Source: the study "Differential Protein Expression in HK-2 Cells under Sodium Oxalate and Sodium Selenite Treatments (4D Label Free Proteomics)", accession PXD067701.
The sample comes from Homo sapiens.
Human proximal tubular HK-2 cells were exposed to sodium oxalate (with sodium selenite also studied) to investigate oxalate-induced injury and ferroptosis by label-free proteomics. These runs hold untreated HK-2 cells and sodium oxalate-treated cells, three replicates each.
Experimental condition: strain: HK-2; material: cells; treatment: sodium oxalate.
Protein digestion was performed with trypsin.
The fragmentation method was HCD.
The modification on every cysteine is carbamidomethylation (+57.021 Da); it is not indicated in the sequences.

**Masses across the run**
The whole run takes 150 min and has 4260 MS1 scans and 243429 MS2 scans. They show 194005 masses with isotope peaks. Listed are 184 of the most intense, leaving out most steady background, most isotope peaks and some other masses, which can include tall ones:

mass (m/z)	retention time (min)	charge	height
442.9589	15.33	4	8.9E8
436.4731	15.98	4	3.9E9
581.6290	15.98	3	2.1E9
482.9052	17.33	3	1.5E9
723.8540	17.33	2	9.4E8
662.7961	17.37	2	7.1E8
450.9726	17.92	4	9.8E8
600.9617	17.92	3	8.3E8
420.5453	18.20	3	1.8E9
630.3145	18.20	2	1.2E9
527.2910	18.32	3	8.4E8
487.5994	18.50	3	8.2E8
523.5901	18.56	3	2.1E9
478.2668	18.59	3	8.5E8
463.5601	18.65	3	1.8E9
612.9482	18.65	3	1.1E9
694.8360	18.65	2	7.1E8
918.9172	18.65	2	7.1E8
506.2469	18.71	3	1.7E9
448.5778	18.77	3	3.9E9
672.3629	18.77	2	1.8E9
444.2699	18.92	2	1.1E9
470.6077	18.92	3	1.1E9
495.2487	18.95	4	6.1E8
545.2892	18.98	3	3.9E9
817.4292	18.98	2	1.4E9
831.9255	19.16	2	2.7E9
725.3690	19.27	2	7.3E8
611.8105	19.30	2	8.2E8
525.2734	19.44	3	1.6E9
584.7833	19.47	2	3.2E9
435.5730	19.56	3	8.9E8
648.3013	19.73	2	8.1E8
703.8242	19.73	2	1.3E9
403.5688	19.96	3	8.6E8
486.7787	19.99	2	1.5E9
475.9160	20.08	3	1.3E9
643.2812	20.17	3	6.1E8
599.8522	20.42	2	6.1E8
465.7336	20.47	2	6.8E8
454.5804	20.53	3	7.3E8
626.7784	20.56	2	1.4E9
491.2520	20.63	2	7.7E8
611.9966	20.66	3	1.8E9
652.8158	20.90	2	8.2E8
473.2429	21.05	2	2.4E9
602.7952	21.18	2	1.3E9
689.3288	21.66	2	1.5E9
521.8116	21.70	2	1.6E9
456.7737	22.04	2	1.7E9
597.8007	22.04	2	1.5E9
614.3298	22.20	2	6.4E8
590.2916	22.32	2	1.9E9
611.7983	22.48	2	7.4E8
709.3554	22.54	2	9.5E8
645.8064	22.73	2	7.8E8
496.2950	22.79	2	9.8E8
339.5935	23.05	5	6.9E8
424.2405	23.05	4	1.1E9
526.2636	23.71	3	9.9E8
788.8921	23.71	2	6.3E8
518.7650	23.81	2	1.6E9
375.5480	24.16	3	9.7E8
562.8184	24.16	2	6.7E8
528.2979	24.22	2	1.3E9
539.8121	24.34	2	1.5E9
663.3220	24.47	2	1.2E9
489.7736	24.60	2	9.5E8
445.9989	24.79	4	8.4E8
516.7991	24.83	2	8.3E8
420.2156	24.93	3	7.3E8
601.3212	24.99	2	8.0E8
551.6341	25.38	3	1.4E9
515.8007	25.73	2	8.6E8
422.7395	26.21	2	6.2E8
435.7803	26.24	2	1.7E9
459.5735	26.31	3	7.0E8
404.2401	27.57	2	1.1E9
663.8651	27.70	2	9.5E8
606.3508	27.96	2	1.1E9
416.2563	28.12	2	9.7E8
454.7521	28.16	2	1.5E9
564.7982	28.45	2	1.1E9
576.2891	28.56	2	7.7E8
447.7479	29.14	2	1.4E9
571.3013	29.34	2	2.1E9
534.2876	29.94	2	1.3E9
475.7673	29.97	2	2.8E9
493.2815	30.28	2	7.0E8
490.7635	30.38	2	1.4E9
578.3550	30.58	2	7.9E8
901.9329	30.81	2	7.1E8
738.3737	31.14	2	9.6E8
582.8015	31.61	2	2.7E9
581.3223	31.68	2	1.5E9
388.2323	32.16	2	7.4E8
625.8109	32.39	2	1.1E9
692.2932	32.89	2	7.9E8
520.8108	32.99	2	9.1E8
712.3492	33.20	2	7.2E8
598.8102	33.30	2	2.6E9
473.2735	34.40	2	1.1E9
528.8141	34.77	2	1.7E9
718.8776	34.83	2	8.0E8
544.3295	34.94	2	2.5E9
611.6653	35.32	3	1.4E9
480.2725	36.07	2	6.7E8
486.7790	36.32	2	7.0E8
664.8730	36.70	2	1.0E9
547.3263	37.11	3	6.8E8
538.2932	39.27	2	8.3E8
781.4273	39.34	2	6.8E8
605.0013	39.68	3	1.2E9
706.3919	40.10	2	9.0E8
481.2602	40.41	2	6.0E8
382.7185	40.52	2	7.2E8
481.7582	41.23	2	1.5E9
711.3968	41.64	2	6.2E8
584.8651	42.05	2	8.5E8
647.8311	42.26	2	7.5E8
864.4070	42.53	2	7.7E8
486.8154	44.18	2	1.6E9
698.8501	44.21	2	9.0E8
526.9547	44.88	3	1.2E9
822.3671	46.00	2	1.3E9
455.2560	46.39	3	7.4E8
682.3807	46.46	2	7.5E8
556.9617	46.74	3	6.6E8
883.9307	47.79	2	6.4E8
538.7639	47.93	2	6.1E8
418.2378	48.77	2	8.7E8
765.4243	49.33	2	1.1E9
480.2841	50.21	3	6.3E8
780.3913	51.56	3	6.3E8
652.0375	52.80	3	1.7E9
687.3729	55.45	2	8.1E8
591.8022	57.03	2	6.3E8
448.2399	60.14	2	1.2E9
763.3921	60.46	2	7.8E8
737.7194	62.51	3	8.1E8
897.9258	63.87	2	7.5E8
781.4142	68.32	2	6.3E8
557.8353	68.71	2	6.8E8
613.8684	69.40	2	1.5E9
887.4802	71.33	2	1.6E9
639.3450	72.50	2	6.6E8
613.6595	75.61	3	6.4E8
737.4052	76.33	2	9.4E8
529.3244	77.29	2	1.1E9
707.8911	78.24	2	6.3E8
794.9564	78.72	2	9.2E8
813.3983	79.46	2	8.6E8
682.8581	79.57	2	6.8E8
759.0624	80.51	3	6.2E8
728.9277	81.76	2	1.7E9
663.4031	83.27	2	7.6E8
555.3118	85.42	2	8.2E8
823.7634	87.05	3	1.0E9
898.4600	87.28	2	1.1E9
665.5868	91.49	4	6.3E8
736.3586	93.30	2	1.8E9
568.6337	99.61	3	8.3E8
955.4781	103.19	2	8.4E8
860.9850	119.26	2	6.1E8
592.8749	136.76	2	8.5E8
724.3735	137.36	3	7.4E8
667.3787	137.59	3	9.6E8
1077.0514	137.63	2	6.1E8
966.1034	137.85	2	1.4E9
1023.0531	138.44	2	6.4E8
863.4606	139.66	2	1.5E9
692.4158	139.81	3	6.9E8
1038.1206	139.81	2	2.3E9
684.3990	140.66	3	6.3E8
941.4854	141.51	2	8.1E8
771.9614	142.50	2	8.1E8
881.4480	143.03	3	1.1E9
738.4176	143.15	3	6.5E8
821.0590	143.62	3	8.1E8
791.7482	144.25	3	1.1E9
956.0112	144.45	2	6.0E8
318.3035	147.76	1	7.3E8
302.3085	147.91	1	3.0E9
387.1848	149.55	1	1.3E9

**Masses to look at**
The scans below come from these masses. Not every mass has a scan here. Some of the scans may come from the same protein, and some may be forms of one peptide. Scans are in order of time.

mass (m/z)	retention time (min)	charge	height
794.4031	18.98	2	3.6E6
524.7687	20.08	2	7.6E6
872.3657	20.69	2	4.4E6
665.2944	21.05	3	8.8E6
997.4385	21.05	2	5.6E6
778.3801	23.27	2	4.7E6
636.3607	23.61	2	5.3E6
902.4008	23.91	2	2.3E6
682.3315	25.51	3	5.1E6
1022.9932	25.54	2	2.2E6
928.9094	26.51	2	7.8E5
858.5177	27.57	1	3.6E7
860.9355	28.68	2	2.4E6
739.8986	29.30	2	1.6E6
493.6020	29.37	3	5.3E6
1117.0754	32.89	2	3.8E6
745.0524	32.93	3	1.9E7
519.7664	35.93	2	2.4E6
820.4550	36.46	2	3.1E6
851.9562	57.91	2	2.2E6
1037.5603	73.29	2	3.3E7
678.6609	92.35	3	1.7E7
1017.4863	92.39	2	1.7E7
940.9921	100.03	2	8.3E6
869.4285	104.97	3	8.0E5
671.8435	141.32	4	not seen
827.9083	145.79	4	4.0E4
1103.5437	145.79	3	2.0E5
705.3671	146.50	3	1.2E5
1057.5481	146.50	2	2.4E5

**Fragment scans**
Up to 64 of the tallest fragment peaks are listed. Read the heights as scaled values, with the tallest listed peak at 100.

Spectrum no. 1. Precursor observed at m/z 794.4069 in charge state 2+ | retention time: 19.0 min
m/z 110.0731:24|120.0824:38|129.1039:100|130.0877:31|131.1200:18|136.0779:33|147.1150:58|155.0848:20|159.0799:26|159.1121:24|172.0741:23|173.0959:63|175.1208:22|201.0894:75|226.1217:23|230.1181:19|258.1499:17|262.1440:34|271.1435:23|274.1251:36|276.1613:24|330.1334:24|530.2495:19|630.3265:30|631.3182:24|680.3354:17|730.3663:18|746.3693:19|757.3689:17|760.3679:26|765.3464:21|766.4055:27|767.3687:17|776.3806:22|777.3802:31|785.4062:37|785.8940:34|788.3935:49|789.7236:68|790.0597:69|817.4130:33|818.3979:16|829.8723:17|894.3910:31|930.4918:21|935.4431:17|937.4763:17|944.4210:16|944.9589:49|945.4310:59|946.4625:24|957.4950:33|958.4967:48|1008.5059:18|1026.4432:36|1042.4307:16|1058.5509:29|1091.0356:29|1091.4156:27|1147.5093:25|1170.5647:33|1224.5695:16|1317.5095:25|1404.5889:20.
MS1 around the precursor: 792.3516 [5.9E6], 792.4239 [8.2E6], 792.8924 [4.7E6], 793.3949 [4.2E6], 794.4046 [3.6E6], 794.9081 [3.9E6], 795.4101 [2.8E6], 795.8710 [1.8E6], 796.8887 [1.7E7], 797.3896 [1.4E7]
Candidate peptides:
#1 LCQQLQAEQAAAEK: 75%
Protein: Nuclear mitotic apparatus protein 1 (NUMA1, Q14980), if the peptide is right
Fragment annotation: y1-H2O+ = 129.10, y1-NH3+ = 130.09, y1+ = 147.12, y2-H2O+ = 258.15, b2+ = 274.13, y2+ = 276.16, b4+ = 530.25, y7+ = 746.37, parent-H2O++ = 785.41, parent-NH3++ = 785.89, y8+ = 817.41, y10+ = 1058.55, b10+ = 1170.56, b11-NH3+ = 1224.57

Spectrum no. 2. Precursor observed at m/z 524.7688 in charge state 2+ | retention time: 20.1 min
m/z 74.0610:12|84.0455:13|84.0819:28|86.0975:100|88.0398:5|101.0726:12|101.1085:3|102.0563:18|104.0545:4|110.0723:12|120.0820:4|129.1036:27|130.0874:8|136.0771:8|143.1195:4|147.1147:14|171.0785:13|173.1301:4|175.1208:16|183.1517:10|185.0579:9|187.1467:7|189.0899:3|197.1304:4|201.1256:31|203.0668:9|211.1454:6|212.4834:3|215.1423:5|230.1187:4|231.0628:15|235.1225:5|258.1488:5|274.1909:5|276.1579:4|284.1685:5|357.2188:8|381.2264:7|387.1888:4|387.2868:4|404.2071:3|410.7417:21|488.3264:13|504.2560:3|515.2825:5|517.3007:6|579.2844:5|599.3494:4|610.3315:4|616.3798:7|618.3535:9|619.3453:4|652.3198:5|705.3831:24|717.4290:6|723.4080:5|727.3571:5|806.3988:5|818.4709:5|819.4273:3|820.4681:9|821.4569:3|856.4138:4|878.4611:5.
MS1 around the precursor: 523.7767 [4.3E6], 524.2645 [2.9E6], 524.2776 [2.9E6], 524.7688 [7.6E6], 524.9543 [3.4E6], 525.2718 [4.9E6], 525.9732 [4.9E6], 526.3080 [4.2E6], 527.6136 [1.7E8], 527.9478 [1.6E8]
Candidate peptides:
#1 DDLSTLQEK: 99%
Protein: Nuclear mitotic apparatus protein 1 (NUMA1, Q14980)
Fragment annotation: Imm-T = 74.06, Imm-E-H2O = 84.05, Imm-K-NH3 = 84.08, Imm-L/I = 86.10, a1+ = 88.04, Imm-Q = 101.07, Imm-K = 101.11, Imm-E = 102.06, y1-H2O+ = 129.10, y1-NH3+ = 130.09, y1+ = 147.11, a2+ = 203.07, b2+ = 231.06, y2-H2O+ = 258.15, y2+ = 276.16, y3-NH3+ = 387.19, y4+ = 517.30, y5+ = 618.35, y6+ = 705.38, y7+ = 818.47

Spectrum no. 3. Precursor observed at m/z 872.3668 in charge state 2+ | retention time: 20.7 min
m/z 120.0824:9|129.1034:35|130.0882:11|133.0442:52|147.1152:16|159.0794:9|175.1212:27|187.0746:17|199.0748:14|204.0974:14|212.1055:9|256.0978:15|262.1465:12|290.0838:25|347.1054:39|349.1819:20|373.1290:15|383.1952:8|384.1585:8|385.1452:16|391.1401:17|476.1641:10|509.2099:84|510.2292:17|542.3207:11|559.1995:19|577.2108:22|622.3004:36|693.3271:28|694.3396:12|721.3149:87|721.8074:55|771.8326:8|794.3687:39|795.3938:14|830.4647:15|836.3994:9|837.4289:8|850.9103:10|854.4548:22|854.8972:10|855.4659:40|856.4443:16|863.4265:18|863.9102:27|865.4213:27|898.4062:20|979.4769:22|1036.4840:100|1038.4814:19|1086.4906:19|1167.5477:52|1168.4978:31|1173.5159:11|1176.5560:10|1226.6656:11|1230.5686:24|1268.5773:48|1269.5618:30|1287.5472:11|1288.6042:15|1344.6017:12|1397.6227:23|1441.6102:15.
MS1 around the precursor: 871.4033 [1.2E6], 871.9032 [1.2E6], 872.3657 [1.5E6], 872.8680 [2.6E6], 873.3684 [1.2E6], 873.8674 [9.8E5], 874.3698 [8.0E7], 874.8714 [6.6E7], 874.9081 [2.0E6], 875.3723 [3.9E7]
Candidate peptides:
#1 DACETMGNATAICSDK: 99%
Protein: Plasma membrane calcium-transporting ATPase 1 (ATP2B1, P20020) (or a close relative)
Fragment annotation: y1-H2O+ = 129.10, y1-NH3+ = 130.09, Imm-C(cam) = 133.04, y1+ = 147.12, a2+ = 159.08, b2+ = 187.07, y2+ = 262.15, b3+ = 347.11, y3+ = 349.18, y4+ = 509.21, y10-NH3++ = 510.23, b5-H2O+ = 559.20, y5+ = 622.30, y6+ = 693.33, y7+ = 794.37, y8+ = 865.42, y9+ = 979.48, y10+ = 1036.48, y11+ = 1167.55, y12+ = 1268.58, y13+ = 1397.62

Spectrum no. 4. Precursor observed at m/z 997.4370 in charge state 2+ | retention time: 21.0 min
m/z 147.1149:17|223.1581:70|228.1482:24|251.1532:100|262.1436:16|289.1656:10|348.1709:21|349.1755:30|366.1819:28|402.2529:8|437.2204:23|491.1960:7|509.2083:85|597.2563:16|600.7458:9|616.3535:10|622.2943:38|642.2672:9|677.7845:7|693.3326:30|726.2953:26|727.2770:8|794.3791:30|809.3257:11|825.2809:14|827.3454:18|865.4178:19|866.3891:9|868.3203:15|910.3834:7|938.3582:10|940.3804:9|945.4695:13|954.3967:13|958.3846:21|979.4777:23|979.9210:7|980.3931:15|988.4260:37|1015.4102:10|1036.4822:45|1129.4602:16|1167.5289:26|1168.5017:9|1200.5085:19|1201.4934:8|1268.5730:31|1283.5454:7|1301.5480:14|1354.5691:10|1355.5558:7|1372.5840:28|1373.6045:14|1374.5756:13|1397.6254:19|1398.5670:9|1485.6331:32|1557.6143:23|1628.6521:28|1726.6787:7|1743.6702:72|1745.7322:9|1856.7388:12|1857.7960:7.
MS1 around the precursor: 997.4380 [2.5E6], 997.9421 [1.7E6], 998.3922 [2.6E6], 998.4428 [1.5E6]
Compared with scan 3, the neutral mass is about 250.14 Da heavier. The peaks in common include scan 3's y6+, y7+, y8+, y9+, y10+, y11+, y12+ and y13+. Shifted by that mass: that scan's b2+ to 437.22 (b4+ here), b3+ to 597.26 (b5+ here).
Candidate peptides:
#1 HLDACETMGNATAICSDK: 99%
Protein: Plasma membrane calcium-transporting ATPase 1 (ATP2B1, P20020) (or a close relative)
Fragment annotation: y1+ = 147.11, a2+ = 223.16, b2+ = 251.15, y2+ = 262.14, b3-H2O+ = 348.17, y3+ = 349.18, b3+ = 366.18, b4+ = 437.22, y4-H2O+ = 491.20, y4+ = 509.21, b5+ = 597.26, b11++ = 600.75, y5+ = 622.29, b12-H2O++ = 642.27, b13-H2O++ = 677.78, y6+ = 693.33, b6+ = 726.30, y7+ = 794.38, b7-H2O+ = 809.33, b7+ = 827.35, y8+ = 865.42, b8-H2O+ = 940.38, b8+ = 958.38, y9+ = 979.48, parent-H2O++ = 988.43, b9+ = 1015.41, y10+ = 1036.48, b10+ = 1129.46, y11+ = 1167.53, b11+ = 1200.51, y12+ = 1268.57, b12-H2O+ = 1283.55, b12+ = 1301.55, b13-H2O+ = 1354.57, b13-NH3+ = 1355.56, b13+ = 1372.58, y13+ = 1397.63, b15-NH3+ = 1628.65, y16-NH3+ = 1726.68

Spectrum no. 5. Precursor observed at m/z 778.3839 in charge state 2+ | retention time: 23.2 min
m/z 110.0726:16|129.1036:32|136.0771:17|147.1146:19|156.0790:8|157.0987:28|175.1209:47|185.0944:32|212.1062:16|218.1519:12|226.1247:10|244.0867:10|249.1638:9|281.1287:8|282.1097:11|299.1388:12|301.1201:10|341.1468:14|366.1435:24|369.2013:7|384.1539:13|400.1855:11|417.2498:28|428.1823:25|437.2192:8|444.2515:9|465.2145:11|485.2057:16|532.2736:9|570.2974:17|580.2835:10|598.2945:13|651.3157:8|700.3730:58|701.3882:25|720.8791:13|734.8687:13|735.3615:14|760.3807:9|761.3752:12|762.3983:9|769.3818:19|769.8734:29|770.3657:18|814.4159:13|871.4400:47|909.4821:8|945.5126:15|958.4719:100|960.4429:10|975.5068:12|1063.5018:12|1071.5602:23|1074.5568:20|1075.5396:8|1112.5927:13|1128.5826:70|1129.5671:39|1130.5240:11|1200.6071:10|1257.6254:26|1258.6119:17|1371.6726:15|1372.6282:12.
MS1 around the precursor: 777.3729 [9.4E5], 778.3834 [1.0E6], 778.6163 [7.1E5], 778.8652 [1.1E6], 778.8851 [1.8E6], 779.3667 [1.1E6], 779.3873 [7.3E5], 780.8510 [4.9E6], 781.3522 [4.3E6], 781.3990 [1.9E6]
Candidate peptides:
#1 SPNEGLSGNPADLER: 99%
Protein: Plasma membrane calcium-transporting ATPase 1 (ATP2B1, P20020)
Fragment annotation: a2+ = 157.10, y1+ = 175.12, b2+ = 185.09, int. PN = 212.11, b3-H2O+ = 281.13, b3-NH3+ = 282.11, b3+ = 299.14, int. NEG = 301.12, a4+ = 400.19, y3+ = 417.25, b4+ = 428.18, b5+ = 485.21, y4+ = 532.27, a6+ = 570.30, b6-H2O+ = 580.28, b6+ = 598.29, y6+ = 700.37, y14++ = 734.87, parent-H2O++ = 769.38, parent-NH3++ = 769.87, y7+ = 814.42, y8+ = 871.44, y9+ = 958.47, y10+ = 1071.56, y11+ = 1128.58, y12+ = 1257.63, y13+ = 1371.67

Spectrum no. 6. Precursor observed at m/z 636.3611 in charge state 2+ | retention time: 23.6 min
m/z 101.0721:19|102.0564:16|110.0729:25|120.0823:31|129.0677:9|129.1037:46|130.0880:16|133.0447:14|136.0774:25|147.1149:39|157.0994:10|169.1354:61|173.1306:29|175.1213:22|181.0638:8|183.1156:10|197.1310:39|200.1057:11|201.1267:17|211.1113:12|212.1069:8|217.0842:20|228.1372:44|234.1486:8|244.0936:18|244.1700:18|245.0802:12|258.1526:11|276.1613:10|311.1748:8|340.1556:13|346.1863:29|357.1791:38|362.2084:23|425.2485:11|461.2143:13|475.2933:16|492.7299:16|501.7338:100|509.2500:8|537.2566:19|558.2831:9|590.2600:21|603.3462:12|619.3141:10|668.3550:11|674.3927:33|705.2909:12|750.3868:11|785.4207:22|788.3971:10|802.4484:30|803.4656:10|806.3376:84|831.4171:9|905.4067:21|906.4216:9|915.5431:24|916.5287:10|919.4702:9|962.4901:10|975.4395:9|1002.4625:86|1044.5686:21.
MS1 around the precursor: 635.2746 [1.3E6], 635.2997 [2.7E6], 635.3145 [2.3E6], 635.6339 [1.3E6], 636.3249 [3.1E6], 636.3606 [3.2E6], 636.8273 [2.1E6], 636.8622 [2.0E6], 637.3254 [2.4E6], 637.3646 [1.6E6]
Candidate peptides:
#1 LNELQAQLSQK: 99%
Protein: Nuclear mitotic apparatus protein 1 (NUMA1, Q14980)
Fragment annotation: Imm-Q = 101.07, Imm-E = 102.06, y1-H2O+ = 129.10, y1-NH3+ = 130.09, y1+ = 147.11, b2-NH3+ = 211.11, b2+ = 228.14, y2-NH3+ = 258.15, b3-NH3+ = 340.16, b3+ = 357.18, y3+ = 362.21, y4+ = 475.29, y5+ = 603.35, y6+ = 674.39, y7-NH3+ = 785.42, y7+ = 802.45, y8+ = 915.54, y9+ = 1044.57

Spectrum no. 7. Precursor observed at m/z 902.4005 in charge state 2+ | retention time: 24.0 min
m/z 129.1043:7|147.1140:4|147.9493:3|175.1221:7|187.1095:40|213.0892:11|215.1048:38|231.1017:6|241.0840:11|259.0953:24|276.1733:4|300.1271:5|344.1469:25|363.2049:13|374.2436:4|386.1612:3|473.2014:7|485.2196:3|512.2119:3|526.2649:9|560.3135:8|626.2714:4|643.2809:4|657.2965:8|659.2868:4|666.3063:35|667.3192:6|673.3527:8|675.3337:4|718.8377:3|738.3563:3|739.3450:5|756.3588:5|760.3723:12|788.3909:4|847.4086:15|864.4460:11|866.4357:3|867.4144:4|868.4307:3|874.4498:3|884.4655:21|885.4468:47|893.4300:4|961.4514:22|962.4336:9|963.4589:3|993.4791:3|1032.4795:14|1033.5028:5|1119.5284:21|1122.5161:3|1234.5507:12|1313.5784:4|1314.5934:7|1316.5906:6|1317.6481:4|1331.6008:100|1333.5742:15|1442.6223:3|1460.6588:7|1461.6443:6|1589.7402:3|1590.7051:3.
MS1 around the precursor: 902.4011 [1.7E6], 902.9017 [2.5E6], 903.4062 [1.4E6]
Candidate peptides:
#1 DVEEPDSANSSFYSTR: 99%
Protein: Nuclear mitotic apparatus protein 1 (NUMA1, Q14980)
Fragment annotation: y1+ = 175.12, a2+ = 187.11, int. PD = 213.09, b2+ = 215.10, int. EE-CO = 231.10, int. EE-H2O = 241.08, int. EE = 259.10, y2+ = 276.17, b3+ = 344.15, y3+ = 363.20, b4+ = 473.20, y4+ = 526.26, y12-H2O++ = 657.30, y12++ = 666.31, y5+ = 673.35, y6+ = 760.37, y7+ = 847.41, y8+ = 961.45, y9+ = 1032.48, y10+ = 1119.53, y11+ = 1234.55, y12-H2O+ = 1313.58, y12-NH3+ = 1314.59, y12+ = 1331.60, y13-H2O+ = 1442.62, y13+ = 1460.66

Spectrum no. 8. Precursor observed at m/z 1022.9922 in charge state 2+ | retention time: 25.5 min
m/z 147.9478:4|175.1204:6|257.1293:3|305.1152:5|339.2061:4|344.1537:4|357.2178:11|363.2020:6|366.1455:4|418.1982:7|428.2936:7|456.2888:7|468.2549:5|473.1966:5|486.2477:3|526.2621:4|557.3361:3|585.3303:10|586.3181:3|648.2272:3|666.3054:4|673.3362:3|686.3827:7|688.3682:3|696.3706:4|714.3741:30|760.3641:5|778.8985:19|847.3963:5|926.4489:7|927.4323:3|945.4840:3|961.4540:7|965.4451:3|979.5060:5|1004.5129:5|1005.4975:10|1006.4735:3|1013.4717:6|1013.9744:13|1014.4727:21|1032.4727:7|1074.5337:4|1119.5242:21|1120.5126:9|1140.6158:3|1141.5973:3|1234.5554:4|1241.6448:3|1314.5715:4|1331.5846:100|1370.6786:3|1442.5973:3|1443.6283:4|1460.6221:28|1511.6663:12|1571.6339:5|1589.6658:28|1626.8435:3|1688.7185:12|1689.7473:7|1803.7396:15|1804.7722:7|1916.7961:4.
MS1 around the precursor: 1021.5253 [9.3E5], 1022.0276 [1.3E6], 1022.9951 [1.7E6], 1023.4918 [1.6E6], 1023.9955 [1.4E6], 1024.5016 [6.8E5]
Against scan 7, this peptide measures about 241.18 Da heavier. Shared peaks include scan 7's y6+, y7+, y8+, y9+, y10+, y11+, y12+ and y12++. Moved by the same mass: scan 7's b2+ to 456.29 (b4+ here), b3+ to 585.33 (b5+ here), b4+ to 714.37 (b6+ here).
Candidate peptides:
#1 KLDVEEPDSANSSFYSTR: 99%
Protein: Nuclear mitotic apparatus protein 1 (NUMA1, Q14980)
Fragment annotation: y1+ = 175.12, b3-H2O+ = 339.21, b3+ = 357.22, y3+ = 363.20, b4+ = 456.29, y4+ = 526.26, a5+ = 557.34, b5+ = 585.33, y12++ = 666.31, y5+ = 673.34, b6-H2O+ = 696.37, b6+ = 714.37, y6+ = 760.36, y7+ = 847.40, b8+ = 926.45, y8+ = 961.45, b9+ = 1013.47, parent-H2O++ = 1013.97, parent-NH3++ = 1014.47, y9+ = 1032.47, y10+ = 1119.52, y11+ = 1234.56, y12-NH3+ = 1314.57, y12+ = 1331.58, y13-H2O+ = 1442.60, y13-NH3+ = 1443.63, y13+ = 1460.62, y14-H2O+ = 1571.63, y14+ = 1589.67, y15+ = 1688.72, y16+ = 1803.74

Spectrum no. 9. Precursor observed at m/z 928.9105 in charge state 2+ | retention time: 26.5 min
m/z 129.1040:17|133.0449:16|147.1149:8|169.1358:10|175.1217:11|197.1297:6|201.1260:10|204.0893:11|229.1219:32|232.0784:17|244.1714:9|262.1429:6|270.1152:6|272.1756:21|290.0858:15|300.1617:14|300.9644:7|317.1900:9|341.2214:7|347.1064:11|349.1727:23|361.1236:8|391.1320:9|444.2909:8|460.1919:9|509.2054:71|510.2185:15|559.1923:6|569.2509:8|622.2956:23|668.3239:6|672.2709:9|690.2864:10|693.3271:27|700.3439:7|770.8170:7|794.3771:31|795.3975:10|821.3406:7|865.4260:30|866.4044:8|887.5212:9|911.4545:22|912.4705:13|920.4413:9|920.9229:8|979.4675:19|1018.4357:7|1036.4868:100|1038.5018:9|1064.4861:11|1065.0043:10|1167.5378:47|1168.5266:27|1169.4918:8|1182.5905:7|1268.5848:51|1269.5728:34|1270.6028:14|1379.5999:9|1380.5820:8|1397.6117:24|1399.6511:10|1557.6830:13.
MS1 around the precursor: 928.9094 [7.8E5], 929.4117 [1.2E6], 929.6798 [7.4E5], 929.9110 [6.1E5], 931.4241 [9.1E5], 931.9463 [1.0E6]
Compared with scan 3, the neutral mass is about 113.09 Da heavier. The peaks in common include scan 3's y6+, y7+, y8+, y9+, y10+, y11+, y12+ and y13+. Shifted by that mass: that scan's b2+ to 300.16 (b3+ here), b3+ to 460.19 (b4+ here).
Candidate peptides:
#1 LDACETMGNATAICSDK: 99%
Protein: Plasma membrane calcium-transporting ATPase 1 (ATP2B1, P20020) (or a close relative)
Fragment annotation: y1-H2O+ = 129.10, Imm-C(cam) = 133.04, y1+ = 147.11, a2+ = 201.13, b2+ = 229.12, int. AC = 232.08, y2+ = 262.14, int. CE = 290.09, b3+ = 300.16, int. DAC = 347.11, y3+ = 349.17, int. ACE = 361.12, int. CET = 391.13, b4+ = 460.19, y4+ = 509.21, y5+ = 622.30, b6-H2O+ = 672.27, b6+ = 690.29, y6+ = 693.33, y14-NH3++ = 770.82, y7+ = 794.38, b7+ = 821.34, y8+ = 865.43, y9+ = 979.47, y10+ = 1036.49, y11+ = 1167.54, y12+ = 1268.58, y13-H2O+ = 1379.60, y13-NH3+ = 1380.58, y13+ = 1397.61, y14+ = 1557.68

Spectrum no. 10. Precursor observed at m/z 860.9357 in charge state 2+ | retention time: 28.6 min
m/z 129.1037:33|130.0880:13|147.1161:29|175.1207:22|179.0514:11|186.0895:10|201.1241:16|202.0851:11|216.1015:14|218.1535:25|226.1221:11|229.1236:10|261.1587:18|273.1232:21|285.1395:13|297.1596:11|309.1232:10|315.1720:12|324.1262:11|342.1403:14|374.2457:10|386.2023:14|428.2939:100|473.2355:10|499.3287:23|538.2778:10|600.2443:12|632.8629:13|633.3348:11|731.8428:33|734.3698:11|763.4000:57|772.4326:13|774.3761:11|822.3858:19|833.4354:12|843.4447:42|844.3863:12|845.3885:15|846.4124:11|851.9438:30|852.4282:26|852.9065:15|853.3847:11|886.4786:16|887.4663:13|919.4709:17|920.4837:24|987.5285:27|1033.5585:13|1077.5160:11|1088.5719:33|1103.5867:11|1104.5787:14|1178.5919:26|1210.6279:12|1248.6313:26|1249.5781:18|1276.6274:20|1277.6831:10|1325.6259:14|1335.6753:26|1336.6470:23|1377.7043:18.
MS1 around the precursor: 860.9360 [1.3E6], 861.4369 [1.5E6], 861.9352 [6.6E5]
Candidate peptides:
#1 ISNASCTTNCLAPLAK: 99%
Protein: Glyceraldehyde-3-phosphate dehydrogenase (GAPDH, P04406)
Fragment annotation: y1-H2O+ = 129.10, y1-NH3+ = 130.09, b2+ = 201.12, y2+ = 218.15, b3-H2O+ = 297.16, b3+ = 315.17, b4+ = 386.20, y4+ = 428.29, b5+ = 473.24, y5+ = 499.33, y7+ = 772.43, y8+ = 886.48, y9+ = 987.53, y10+ = 1088.57, y11+ = 1248.63

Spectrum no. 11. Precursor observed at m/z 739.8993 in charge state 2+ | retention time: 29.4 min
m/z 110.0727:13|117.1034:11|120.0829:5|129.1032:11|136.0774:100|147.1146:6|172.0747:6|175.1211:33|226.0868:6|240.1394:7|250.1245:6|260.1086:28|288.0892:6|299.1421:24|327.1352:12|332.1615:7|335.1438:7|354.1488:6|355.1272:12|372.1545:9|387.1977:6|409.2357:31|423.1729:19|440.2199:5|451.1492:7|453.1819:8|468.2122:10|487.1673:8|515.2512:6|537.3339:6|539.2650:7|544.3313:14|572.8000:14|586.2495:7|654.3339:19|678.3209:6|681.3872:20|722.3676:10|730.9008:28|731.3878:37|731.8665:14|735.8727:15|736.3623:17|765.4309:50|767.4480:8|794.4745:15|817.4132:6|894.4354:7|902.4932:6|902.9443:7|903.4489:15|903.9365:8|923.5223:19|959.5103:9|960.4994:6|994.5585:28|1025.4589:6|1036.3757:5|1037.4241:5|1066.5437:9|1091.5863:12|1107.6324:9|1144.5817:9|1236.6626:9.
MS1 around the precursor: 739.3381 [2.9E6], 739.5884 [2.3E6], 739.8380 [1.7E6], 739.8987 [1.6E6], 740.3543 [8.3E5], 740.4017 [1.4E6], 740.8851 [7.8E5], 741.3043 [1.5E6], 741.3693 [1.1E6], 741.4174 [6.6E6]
Candidate peptides:
#1 QNELAELHANLAR: 99%
Protein: Nuclear mitotic apparatus protein 1 (NUMA1, Q14980)
Fragment annotation: Imm-H = 110.07, y1+ = 175.12, b2-NH3+ = 226.09, b3-H2O+ = 354.15, b3-NH3+ = 355.13, b3+ = 372.15, b4-NH3+ = 468.21, y5+ = 544.33, y6+ = 681.39, parent-H2O++ = 730.90, parent-NH3++ = 731.39, y7+ = 794.47, y8+ = 923.52, y9+ = 994.56, y10+ = 1107.63, y11+ = 1236.66

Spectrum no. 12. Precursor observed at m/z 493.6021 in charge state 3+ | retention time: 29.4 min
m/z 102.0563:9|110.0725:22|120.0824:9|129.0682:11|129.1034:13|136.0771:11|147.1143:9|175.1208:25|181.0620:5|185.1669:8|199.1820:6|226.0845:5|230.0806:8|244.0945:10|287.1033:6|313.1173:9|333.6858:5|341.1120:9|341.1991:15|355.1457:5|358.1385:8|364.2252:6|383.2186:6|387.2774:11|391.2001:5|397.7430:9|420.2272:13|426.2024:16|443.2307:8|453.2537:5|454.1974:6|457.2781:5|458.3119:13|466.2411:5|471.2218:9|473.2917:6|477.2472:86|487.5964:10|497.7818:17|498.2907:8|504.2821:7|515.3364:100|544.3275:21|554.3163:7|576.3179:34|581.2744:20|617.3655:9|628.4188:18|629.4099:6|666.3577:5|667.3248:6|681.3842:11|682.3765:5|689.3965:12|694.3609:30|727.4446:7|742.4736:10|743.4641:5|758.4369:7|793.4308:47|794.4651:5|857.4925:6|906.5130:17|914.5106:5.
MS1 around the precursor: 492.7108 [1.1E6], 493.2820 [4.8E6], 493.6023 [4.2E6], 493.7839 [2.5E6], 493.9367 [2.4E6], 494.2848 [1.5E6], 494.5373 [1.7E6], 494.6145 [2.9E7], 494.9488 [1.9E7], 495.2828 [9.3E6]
Same neutral mass as scan 11, in a different charge state and at about the same time. Shared peaks include that scan's y1+, y5+, y6+ and y7+.
Candidate peptides:
#1 QNELAELHANLAR: 99%
Protein: Nuclear mitotic apparatus protein 1 (NUMA1, Q14980)
Fragment annotation: Imm-E = 102.06, Imm-H = 110.07, y1+ = 175.12, b2-NH3+ = 226.08, y6++ = 341.20, y7++ = 397.74, y8-H2O++ = 453.25, y4+ = 473.29, parent-H2O+++ = 487.60, y9++ = 497.78, y5+ = 544.33, y10++ = 554.32, b6-H2O+ = 667.32, y6+ = 681.38, y7+ = 794.47

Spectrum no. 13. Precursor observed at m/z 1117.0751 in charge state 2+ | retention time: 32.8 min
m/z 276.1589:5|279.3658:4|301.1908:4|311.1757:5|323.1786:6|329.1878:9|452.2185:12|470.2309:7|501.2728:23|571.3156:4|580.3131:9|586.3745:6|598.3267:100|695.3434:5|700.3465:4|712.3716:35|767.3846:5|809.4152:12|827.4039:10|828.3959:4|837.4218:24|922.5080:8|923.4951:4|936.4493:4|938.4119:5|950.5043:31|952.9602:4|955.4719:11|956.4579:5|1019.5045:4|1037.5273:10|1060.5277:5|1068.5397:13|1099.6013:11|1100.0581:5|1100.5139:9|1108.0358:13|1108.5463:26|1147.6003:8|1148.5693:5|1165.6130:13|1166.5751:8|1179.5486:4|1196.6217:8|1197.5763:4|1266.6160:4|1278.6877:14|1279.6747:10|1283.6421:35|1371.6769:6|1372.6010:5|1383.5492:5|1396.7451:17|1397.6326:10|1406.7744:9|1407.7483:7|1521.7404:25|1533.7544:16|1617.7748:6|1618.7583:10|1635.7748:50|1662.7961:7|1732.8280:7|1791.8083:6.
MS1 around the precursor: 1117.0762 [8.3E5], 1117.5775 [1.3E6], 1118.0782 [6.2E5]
Candidate peptides:
#1 LSQLEEHLSQLQDNPPQEK: 99%
Protein: Nuclear mitotic apparatus protein 1 (NUMA1, Q14980)
Fragment annotation: y2+ = 276.16, a3+ = 301.19, b3-H2O+ = 311.18, b3+ = 329.19, int. PPQE = 452.22, y4+ = 501.27, b5+ = 571.32, y5-H2O+ = 580.31, y5+ = 598.33, y6-NH3+ = 695.34, b6+ = 700.35, y6+ = 712.37, y13++ = 767.38, b14-H2O++ = 809.42, y7+ = 827.40, b7+ = 837.42, a8+ = 922.51, y8-NH3+ = 938.41, b8+ = 950.50, y16++ = 952.96, y8+ = 955.47, b9-H2O+ = 1019.50, b9+ = 1037.53, y18++ = 1060.53, y9+ = 1068.54, parent-H2O++ = 1108.04, parent-NH3++ = 1108.55, b10-H2O+ = 1147.60, b10-NH3+ = 1148.57, b10+ = 1165.61, y10-NH3+ = 1179.55, y10+ = 1196.62, y11-NH3+ = 1266.62, b11+ = 1278.69, y11+ = 1283.64, y12+ = 1396.75, b13+ = 1521.74, y13+ = 1533.75, b14-H2O+ = 1617.77, b14-NH3+ = 1618.76, b14+ = 1635.77, y14+ = 1662.80, b15+ = 1732.83

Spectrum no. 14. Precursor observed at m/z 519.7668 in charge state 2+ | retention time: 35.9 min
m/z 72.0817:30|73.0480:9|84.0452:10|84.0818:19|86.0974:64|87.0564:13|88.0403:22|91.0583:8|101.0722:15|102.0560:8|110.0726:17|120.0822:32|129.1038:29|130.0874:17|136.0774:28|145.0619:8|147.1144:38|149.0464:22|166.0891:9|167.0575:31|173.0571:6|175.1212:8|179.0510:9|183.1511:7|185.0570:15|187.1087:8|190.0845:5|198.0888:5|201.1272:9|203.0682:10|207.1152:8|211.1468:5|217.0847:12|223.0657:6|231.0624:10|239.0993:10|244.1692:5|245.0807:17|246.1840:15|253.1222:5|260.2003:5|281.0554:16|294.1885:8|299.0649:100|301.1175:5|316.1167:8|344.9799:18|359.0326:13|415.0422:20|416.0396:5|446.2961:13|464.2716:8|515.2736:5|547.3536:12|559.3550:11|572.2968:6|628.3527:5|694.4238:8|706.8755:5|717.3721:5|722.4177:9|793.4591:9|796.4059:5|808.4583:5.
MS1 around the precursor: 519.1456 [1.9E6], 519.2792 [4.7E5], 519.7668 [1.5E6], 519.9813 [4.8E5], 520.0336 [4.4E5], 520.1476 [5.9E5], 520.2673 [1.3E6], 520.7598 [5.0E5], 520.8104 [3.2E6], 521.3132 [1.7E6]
Candidate peptides:
#1 DDNFTSIVK: 99%
Protein: Plasma membrane calcium-transporting ATPase 1 (ATP2B1, P20020) (or a close relative)
Fragment annotation: Imm-V = 72.08, Imm-K-NH3 = 84.08, Imm-L/I = 86.10, Imm-N = 87.06, a1+ = 88.04, Imm-F = 120.08, y1-H2O+ = 129.10, y1-NH3+ = 130.09, y1+ = 147.11, a2+ = 203.07, b2+ = 231.06, y2+ = 246.18, y4+ = 446.30, y5+ = 547.35, y6+ = 694.42, y7+ = 808.46

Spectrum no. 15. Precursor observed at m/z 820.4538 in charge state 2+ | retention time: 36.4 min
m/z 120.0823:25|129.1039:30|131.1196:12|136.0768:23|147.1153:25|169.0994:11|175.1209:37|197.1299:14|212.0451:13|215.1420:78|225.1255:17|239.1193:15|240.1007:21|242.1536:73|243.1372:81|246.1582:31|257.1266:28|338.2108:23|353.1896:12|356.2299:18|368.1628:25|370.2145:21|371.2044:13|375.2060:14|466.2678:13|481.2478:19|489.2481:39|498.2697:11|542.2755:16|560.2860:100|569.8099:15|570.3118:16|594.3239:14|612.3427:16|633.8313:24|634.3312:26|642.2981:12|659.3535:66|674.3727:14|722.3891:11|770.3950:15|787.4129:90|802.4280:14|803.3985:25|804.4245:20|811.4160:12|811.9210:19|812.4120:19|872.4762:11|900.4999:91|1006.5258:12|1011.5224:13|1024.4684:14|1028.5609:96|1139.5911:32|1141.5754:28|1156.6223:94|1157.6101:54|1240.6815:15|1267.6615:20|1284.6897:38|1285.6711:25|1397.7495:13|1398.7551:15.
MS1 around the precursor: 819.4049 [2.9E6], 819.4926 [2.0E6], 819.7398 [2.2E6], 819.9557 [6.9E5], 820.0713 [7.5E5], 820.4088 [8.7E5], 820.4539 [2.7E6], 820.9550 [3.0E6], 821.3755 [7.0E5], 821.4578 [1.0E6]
Candidate peptides:
#1 EILQQQLQVANEAR: 99%
Protein: Nuclear mitotic apparatus protein 1 (NUMA1, Q14980)
Fragment annotation: y1+ = 175.12, a2+ = 215.14, b2-H2O+ = 225.13, int. LQ = 242.15, b2+ = 243.14, y2+ = 246.16, int. QQ = 257.13, b3-H2O+ = 338.21, int. LQQ = 370.21, y3+ = 375.21, b4-H2O+ = 466.27, y4+ = 489.25, int. LQQQ = 498.27, y5-H2O+ = 542.28, y5+ = 560.29, y10-H2O++ = 569.81, y10-H2O++ isotope = 570.31, b5+ = 612.34, y11-NH3++ = 634.33, y6+ = 659.35, b6-H2O+ = 722.39, y7-NH3+ = 770.40, y7+ = 787.41, y8+ = 900.50, y9+ = 1028.56, y10-NH3+ = 1139.59, y10+ = 1156.62, y11-NH3+ = 1267.66, y11+ = 1284.69

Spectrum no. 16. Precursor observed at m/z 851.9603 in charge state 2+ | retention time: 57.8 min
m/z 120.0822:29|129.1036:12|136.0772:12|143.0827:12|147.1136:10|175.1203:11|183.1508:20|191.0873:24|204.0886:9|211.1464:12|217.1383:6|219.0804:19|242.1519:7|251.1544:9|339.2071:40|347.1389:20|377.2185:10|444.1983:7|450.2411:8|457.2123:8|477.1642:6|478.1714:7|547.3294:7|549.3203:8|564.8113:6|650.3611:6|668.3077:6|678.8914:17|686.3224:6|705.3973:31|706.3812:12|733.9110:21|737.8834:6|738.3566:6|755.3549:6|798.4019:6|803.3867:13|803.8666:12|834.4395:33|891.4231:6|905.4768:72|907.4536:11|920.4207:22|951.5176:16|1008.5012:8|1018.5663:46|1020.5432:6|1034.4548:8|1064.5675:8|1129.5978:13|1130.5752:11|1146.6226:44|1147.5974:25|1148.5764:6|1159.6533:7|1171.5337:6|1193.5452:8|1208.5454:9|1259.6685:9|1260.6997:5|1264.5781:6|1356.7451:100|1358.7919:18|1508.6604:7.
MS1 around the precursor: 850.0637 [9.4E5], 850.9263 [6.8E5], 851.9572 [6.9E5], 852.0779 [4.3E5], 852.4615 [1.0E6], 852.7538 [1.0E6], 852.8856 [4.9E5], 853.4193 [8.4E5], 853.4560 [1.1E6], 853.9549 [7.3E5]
Candidate peptides:
#1 SMQPIQIAEGTGITTR: 90%
Protein: Nuclear mitotic apparatus protein 1 (NUMA1, Q14980)
Fragment annotation: y1+ = 175.12, int. PI-CO = 183.15, a2+ = 191.09, int. PI = 211.15, b2+ = 219.08, int. IQ = 242.15, int. QPI = 339.21, b3+ = 347.14, y3+ = 377.22, b4+ = 444.20, y5+ = 547.33, y11-H2O++ = 564.81, b6-NH3+ = 668.31, y13++ = 678.89, y7+ = 705.40, y14-H2O++ = 733.91, y8+ = 834.44, y9+ = 905.48, y10+ = 1018.57, y11-NH3+ = 1129.60, y11+ = 1146.62, y13+ = 1356.75

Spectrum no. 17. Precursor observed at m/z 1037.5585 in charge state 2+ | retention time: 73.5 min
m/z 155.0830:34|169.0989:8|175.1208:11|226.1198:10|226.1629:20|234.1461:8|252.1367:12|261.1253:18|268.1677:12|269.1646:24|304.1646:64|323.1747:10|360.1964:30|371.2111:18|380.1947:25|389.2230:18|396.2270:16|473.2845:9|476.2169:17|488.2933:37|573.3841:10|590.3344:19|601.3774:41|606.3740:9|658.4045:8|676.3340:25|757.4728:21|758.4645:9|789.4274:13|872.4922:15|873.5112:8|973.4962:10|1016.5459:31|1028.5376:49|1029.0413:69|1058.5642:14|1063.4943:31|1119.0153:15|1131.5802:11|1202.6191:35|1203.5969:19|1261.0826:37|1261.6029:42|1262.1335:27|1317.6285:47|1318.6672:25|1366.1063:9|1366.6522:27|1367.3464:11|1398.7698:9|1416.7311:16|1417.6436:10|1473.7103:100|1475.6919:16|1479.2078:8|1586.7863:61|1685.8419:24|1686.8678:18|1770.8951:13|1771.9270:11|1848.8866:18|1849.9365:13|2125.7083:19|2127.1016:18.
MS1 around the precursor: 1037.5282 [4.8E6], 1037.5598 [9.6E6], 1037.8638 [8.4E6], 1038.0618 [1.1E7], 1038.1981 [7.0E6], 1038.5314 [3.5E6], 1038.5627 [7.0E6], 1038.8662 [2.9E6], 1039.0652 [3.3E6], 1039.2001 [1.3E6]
Candidate peptides:
#1 QPLYSSIVTVEASKPNGQR: 45%
Protein: Protocadherin-7 (PCDH7, O60245), if the peptide is right
Fragment annotation: y1+ = 175.12, b2+ = 226.12, y3+ = 360.20, b6+ = 676.33, b7+ = 789.43, parent-H2O++ = 1028.54, parent-NH3++ = 1029.04, y13+ = 1398.77, b17+ = 1771.93

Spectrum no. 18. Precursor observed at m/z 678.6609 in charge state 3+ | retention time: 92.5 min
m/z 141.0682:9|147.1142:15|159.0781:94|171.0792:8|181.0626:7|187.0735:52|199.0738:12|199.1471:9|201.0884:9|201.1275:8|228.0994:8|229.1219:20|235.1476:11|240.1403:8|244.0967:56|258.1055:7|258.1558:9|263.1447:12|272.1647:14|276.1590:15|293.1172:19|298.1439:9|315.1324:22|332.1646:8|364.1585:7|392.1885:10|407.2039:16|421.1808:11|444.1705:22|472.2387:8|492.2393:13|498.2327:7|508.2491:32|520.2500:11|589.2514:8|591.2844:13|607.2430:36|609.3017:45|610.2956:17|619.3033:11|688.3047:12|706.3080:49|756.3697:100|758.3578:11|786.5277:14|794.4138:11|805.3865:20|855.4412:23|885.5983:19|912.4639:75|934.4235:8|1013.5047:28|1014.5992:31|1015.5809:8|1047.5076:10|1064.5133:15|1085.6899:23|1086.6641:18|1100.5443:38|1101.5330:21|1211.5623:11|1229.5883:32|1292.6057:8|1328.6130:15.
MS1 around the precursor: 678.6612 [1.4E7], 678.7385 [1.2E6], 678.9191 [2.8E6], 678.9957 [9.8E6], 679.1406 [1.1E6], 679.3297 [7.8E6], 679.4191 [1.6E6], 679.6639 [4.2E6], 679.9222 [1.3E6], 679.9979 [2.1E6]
Candidate peptides:
#1 DAGAEYVVESTGVFTTMEK: 99%
Protein: Glyceraldehyde-3-phosphate dehydrogenase (GAPDH, P04406)
Fragment annotation: y1+ = 147.11, a2+ = 159.08, b2+ = 187.07, int. VV = 199.15, int. AE = 201.09, int. VE-CO = 201.13, int. VE = 229.12, int. YV-CO = 235.15, b3+ = 244.10, int. YV = 263.14, y2+ = 276.16, int. EY = 293.12, b4+ = 315.13, int. EYV = 392.19, y3+ = 407.20, int. GAEY = 421.18, b5+ = 444.17, y4+ = 508.25, y5-H2O+ = 591.28, b6+ = 607.24, y5+ = 609.30, b7-H2O+ = 688.30, b7+ = 706.31, y6+ = 756.37, b8+ = 805.39, y7+ = 855.44, y8+ = 912.46, b9+ = 934.42, y9+ = 1013.50, y10+ = 1100.54, y11-H2O+ = 1211.56, y11+ = 1229.59

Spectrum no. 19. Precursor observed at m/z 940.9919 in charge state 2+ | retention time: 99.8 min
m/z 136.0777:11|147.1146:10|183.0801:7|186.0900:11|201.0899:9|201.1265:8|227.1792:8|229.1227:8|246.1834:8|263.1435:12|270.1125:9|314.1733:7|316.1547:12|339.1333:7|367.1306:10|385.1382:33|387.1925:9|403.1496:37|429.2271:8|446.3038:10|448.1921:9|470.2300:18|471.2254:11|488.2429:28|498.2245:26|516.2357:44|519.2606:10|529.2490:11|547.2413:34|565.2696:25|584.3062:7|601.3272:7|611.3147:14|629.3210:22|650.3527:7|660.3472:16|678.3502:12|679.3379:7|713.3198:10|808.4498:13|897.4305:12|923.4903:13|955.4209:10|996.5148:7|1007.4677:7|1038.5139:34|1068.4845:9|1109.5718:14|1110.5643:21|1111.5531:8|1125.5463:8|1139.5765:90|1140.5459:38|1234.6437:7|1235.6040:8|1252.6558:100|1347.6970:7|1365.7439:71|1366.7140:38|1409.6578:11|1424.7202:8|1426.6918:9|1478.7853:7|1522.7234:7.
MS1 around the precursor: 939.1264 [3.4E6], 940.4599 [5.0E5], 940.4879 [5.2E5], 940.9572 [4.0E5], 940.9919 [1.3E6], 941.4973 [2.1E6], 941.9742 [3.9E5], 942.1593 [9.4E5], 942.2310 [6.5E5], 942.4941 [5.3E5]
Against scan 14, this peptide measures about 842.45 Da heavier. The peaks in common include that scan's y1+, y2+ and y4+.
Candidate peptides:
#1 EASDIILTDDNFTSIVK: 99%
Protein: Plasma membrane calcium-transporting ATPase 1 (ATP2B1, P20020) (or a close relative)
Fragment annotation: y1+ = 147.11, b2-H2O+ = 183.08, b2+ = 201.09, int. SI = 201.13, int. II = 227.18, int. DI = 229.12, y2+ = 246.18, b3-H2O+ = 270.11, int. SDI = 316.15, b4-H2O+ = 385.14, int. ASDI = 387.19, b4+ = 403.15, y4+ = 446.30, a5+ = 488.24, b5-H2O+ = 498.22, b5+ = 516.24, a6+ = 601.33, b6-H2O+ = 611.31, b6+ = 629.32, y8+ = 923.49, y9+ = 1038.51, y10+ = 1139.58, y11-H2O+ = 1234.64, y11+ = 1252.66, y12+ = 1365.74, b14+ = 1522.72

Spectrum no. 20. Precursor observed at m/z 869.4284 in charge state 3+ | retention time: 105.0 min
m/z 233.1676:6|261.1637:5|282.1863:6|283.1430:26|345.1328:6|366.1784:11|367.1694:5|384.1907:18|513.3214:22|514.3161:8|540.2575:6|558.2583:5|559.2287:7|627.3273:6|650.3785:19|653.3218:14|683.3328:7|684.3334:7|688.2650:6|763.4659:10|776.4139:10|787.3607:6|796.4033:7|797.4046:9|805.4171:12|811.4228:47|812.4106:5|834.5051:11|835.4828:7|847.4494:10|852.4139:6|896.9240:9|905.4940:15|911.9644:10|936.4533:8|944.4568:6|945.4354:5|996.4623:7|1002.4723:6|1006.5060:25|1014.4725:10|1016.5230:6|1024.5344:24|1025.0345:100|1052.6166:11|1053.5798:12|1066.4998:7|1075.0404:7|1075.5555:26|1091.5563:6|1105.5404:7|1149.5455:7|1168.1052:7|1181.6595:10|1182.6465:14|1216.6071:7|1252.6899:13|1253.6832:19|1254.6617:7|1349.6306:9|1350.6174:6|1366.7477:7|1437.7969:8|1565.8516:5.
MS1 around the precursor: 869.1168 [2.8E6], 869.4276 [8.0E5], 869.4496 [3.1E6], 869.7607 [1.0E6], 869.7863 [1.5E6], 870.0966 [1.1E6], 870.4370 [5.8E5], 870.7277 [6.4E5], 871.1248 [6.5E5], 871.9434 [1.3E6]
Candidate peptides:
#1 TENSLVGLPSCVDEVTECNLELK: 60%
Protein: PHD finger protein 3 (PHF3, Q92576), if the peptide is right
Fragment annotation: b7-H2O+ = 683.33, b7-NH3+ = 684.33, b8-NH3+ = 797.40, y15++ = 896.92, y16-H2O++ = 944.46, y8+ = 1006.51, y9+ = 1105.54, y10-H2O+ = 1216.61, y11+ = 1349.63

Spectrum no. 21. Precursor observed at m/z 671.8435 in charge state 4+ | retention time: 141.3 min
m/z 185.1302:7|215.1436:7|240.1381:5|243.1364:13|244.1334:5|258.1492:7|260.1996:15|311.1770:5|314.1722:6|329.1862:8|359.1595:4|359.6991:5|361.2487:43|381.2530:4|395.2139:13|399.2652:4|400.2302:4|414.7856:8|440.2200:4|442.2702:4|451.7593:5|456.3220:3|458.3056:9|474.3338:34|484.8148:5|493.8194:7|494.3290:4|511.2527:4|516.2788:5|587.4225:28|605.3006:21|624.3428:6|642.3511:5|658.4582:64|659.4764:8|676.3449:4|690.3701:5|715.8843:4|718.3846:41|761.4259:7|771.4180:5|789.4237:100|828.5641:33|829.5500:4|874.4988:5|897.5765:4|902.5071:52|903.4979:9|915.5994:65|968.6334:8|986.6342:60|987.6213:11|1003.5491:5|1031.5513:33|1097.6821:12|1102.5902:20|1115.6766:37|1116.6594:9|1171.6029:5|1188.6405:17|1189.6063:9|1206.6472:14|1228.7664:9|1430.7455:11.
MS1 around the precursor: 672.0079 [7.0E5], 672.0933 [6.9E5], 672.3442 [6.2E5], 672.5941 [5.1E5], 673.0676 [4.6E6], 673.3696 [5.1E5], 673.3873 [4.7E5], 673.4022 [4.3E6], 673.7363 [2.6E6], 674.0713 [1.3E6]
Candidate peptides:
#1 [Gln->pyro-Glu]-QELTSQAERAEELGQELKAWQEK: 55%
Protein: Nuclear mitotic apparatus protein 1 (NUMA1, Q14980), if the peptide is right
Fragment annotation: y6++ = 395.21, y7++ = 451.76, y8++ = 516.28, y6-H2O+ = 771.42, y6+ = 789.42, y7+ = 902.51, y8+ = 1031.55

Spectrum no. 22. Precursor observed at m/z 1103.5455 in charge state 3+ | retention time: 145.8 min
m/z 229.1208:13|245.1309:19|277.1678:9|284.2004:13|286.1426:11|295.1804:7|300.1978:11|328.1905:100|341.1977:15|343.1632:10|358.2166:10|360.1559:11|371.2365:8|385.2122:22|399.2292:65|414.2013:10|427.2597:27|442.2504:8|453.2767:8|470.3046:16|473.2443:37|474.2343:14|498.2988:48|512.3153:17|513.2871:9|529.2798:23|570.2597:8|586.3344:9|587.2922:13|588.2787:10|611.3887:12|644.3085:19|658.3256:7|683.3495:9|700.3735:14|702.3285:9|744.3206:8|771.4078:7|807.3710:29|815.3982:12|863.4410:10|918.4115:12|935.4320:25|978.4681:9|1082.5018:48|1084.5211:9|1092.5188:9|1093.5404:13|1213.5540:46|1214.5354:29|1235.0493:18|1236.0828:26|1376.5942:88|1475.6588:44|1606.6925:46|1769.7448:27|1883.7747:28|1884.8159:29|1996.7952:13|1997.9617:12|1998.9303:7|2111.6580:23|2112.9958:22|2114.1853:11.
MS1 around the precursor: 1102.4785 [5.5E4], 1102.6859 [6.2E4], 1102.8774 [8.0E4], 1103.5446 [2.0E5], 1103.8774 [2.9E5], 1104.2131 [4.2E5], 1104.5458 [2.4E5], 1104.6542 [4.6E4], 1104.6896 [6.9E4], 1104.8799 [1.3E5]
Candidate peptides:
#1 VDIVAINDPFIDLNYMVYMFQYDSTHGK: 99%
Protein: Glyceraldehyde-3-phosphate dehydrogenase (GAPDH, P04406)
Fragment annotation: int. DI = 229.12, int. PF = 245.13, int. IVA = 284.20, a3+ = 300.20, b3+ = 328.19, y3+ = 341.20, int. IND = 343.16, int. PFI = 358.22, int. DIVA = 399.23, int. AIND = 414.20, b4+ = 427.26, y4+ = 442.25, a5+ = 470.30, int. DPFI = 473.24, b5+ = 498.30, y5+ = 529.28, b6+ = 611.39, y6+ = 644.31, int. PFIDLN = 700.37, y7+ = 807.37, y8-NH3+ = 918.41, y8+ = 935.43, y9+ = 1082.50, y10+ = 1213.55, y11+ = 1376.59, y12+ = 1475.66

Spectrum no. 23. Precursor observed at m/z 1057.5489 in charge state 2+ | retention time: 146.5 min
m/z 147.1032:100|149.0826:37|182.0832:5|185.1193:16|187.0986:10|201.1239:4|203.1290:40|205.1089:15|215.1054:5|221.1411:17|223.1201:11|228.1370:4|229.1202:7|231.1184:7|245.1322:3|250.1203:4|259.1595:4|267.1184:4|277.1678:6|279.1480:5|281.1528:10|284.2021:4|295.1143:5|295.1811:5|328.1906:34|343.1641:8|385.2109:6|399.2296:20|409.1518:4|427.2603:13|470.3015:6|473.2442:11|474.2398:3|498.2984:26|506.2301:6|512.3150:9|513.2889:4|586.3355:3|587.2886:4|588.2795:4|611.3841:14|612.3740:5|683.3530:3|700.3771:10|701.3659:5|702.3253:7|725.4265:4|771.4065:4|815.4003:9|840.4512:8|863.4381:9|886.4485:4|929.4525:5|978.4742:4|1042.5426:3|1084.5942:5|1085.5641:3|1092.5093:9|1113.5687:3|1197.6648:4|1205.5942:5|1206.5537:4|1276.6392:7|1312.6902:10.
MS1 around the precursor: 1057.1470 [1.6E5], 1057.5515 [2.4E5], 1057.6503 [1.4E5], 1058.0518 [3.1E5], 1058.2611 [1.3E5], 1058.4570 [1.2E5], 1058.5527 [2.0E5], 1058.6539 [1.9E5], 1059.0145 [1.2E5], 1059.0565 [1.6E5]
Compared with scan 22, this peptide measures about 1194.53 Da lighter. The peaks in common include scan 22's b3+, b4+, b5+ and b6+.
Candidate peptides:
#1 VDIVAINDPFIDLNYMVY: 99%
Protein: Glyceraldehyde-3-phosphate dehydrogenase (GAPDH, P04406)
Fragment annotation: y1+ = 182.08, b2+ = 215.11, y2+ = 281.15, int. IVA = 284.20, b3+ = 328.19, int. IND = 343.16, int. DIVA = 399.23, b4+ = 427.26, a5+ = 470.30, int. DPFI = 473.24, b5+ = 498.30, int. DLNY = 506.23, b6+ = 611.38, int. PFIDLN = 700.38, b7+ = 725.43, b8+ = 840.45, b11+ = 1197.66, b12+ = 1312.69

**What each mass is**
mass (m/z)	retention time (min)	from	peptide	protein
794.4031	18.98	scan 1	LCQQLQAEQAAAEK (uncertain)	NUMA1, if the peptide is right
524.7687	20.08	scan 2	DDLSTLQEK	NUMA1
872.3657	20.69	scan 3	DACETMGNATAICSDK	ATP2B1 (or a close relative)
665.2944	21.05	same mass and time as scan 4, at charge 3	HLDACETMGNATAICSDK	ATP2B1 (or a close relative)
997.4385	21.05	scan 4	HLDACETMGNATAICSDK	ATP2B1 (or a close relative)
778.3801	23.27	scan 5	SPNEGLSGNPADLER	ATP2B1
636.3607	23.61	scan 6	LNELQAQLSQK	NUMA1
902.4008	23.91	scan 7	DVEEPDSANSSFYSTR	NUMA1
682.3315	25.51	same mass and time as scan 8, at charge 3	KLDVEEPDSANSSFYSTR	NUMA1
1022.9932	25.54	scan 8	KLDVEEPDSANSSFYSTR	NUMA1
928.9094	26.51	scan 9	LDACETMGNATAICSDK	ATP2B1 (or a close relative)
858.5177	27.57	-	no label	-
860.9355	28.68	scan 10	ISNASCTTNCLAPLAK	GAPDH
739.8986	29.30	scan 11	QNELAELHANLAR	NUMA1
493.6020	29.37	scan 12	QNELAELHANLAR	NUMA1
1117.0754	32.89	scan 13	LSQLEEHLSQLQDNPPQEK	NUMA1
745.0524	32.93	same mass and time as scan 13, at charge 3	LSQLEEHLSQLQDNPPQEK	NUMA1
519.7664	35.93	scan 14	DDNFTSIVK	ATP2B1 (or a close relative)
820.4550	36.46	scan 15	EILQQQLQVANEAR	NUMA1
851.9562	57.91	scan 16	SMQPIQIAEGTGITTR	NUMA1
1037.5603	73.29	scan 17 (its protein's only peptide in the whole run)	QPLYSSIVTVEASKPNGQR (only a guess)	PCDH7, if the peptide is right (rests on one peptide)
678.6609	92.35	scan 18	DAGAEYVVESTGVFTTMEK	GAPDH
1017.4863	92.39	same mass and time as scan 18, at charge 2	DAGAEYVVESTGVFTTMEK	GAPDH
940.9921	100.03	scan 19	EASDIILTDDNFTSIVK	ATP2B1 (or a close relative)
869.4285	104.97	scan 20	TENSLVGLPSCVDEVTECNLELK (uncertain)	PHF3, if the peptide is right
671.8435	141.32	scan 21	[Gln->pyro-Glu]-QELTSQAERAEELGQELKAWQEK (uncertain)	NUMA1, if the peptide is right
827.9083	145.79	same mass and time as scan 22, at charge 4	VDIVAINDPFIDLNYMVYMFQYDSTHGK	GAPDH
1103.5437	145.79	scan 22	VDIVAINDPFIDLNYMVYMFQYDSTHGK	GAPDH
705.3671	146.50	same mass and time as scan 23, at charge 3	VDIVAINDPFIDLNYMVY	GAPDH
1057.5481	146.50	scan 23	VDIVAINDPFIDLNYMVY	GAPDH

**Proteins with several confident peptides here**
- Scans 2, 6, 7, 8, 11, 12, 13, 15 and 16: 8 peptides of Nuclear mitotic apparatus protein 1 (NUMA1, Q14980). These scans cover residues 387-405, 618-631, 871-883, 900-908, 1593-1603, 1822-1839 and 1969-1984 of its 2115 residues. Scans 1 and 21 may belong here too.
- Scans 3, 4, 5, 9, 14 and 19: 6 peptides of Plasma membrane calcium-transporting ATPase 1 (ATP2B1, P20020). These scans cover residues 66-80, 459-476 and 824-840 of its 1220 residues. 5 of the peptides could also come from a close relative.
- Scans 10, 18, 22 and 23: 4 peptides of Glyceraldehyde-3-phosphate dehydrogenase (GAPDH, P04406). These scans cover residues 28-55, 89-107 and 147-162 of its 335 residues.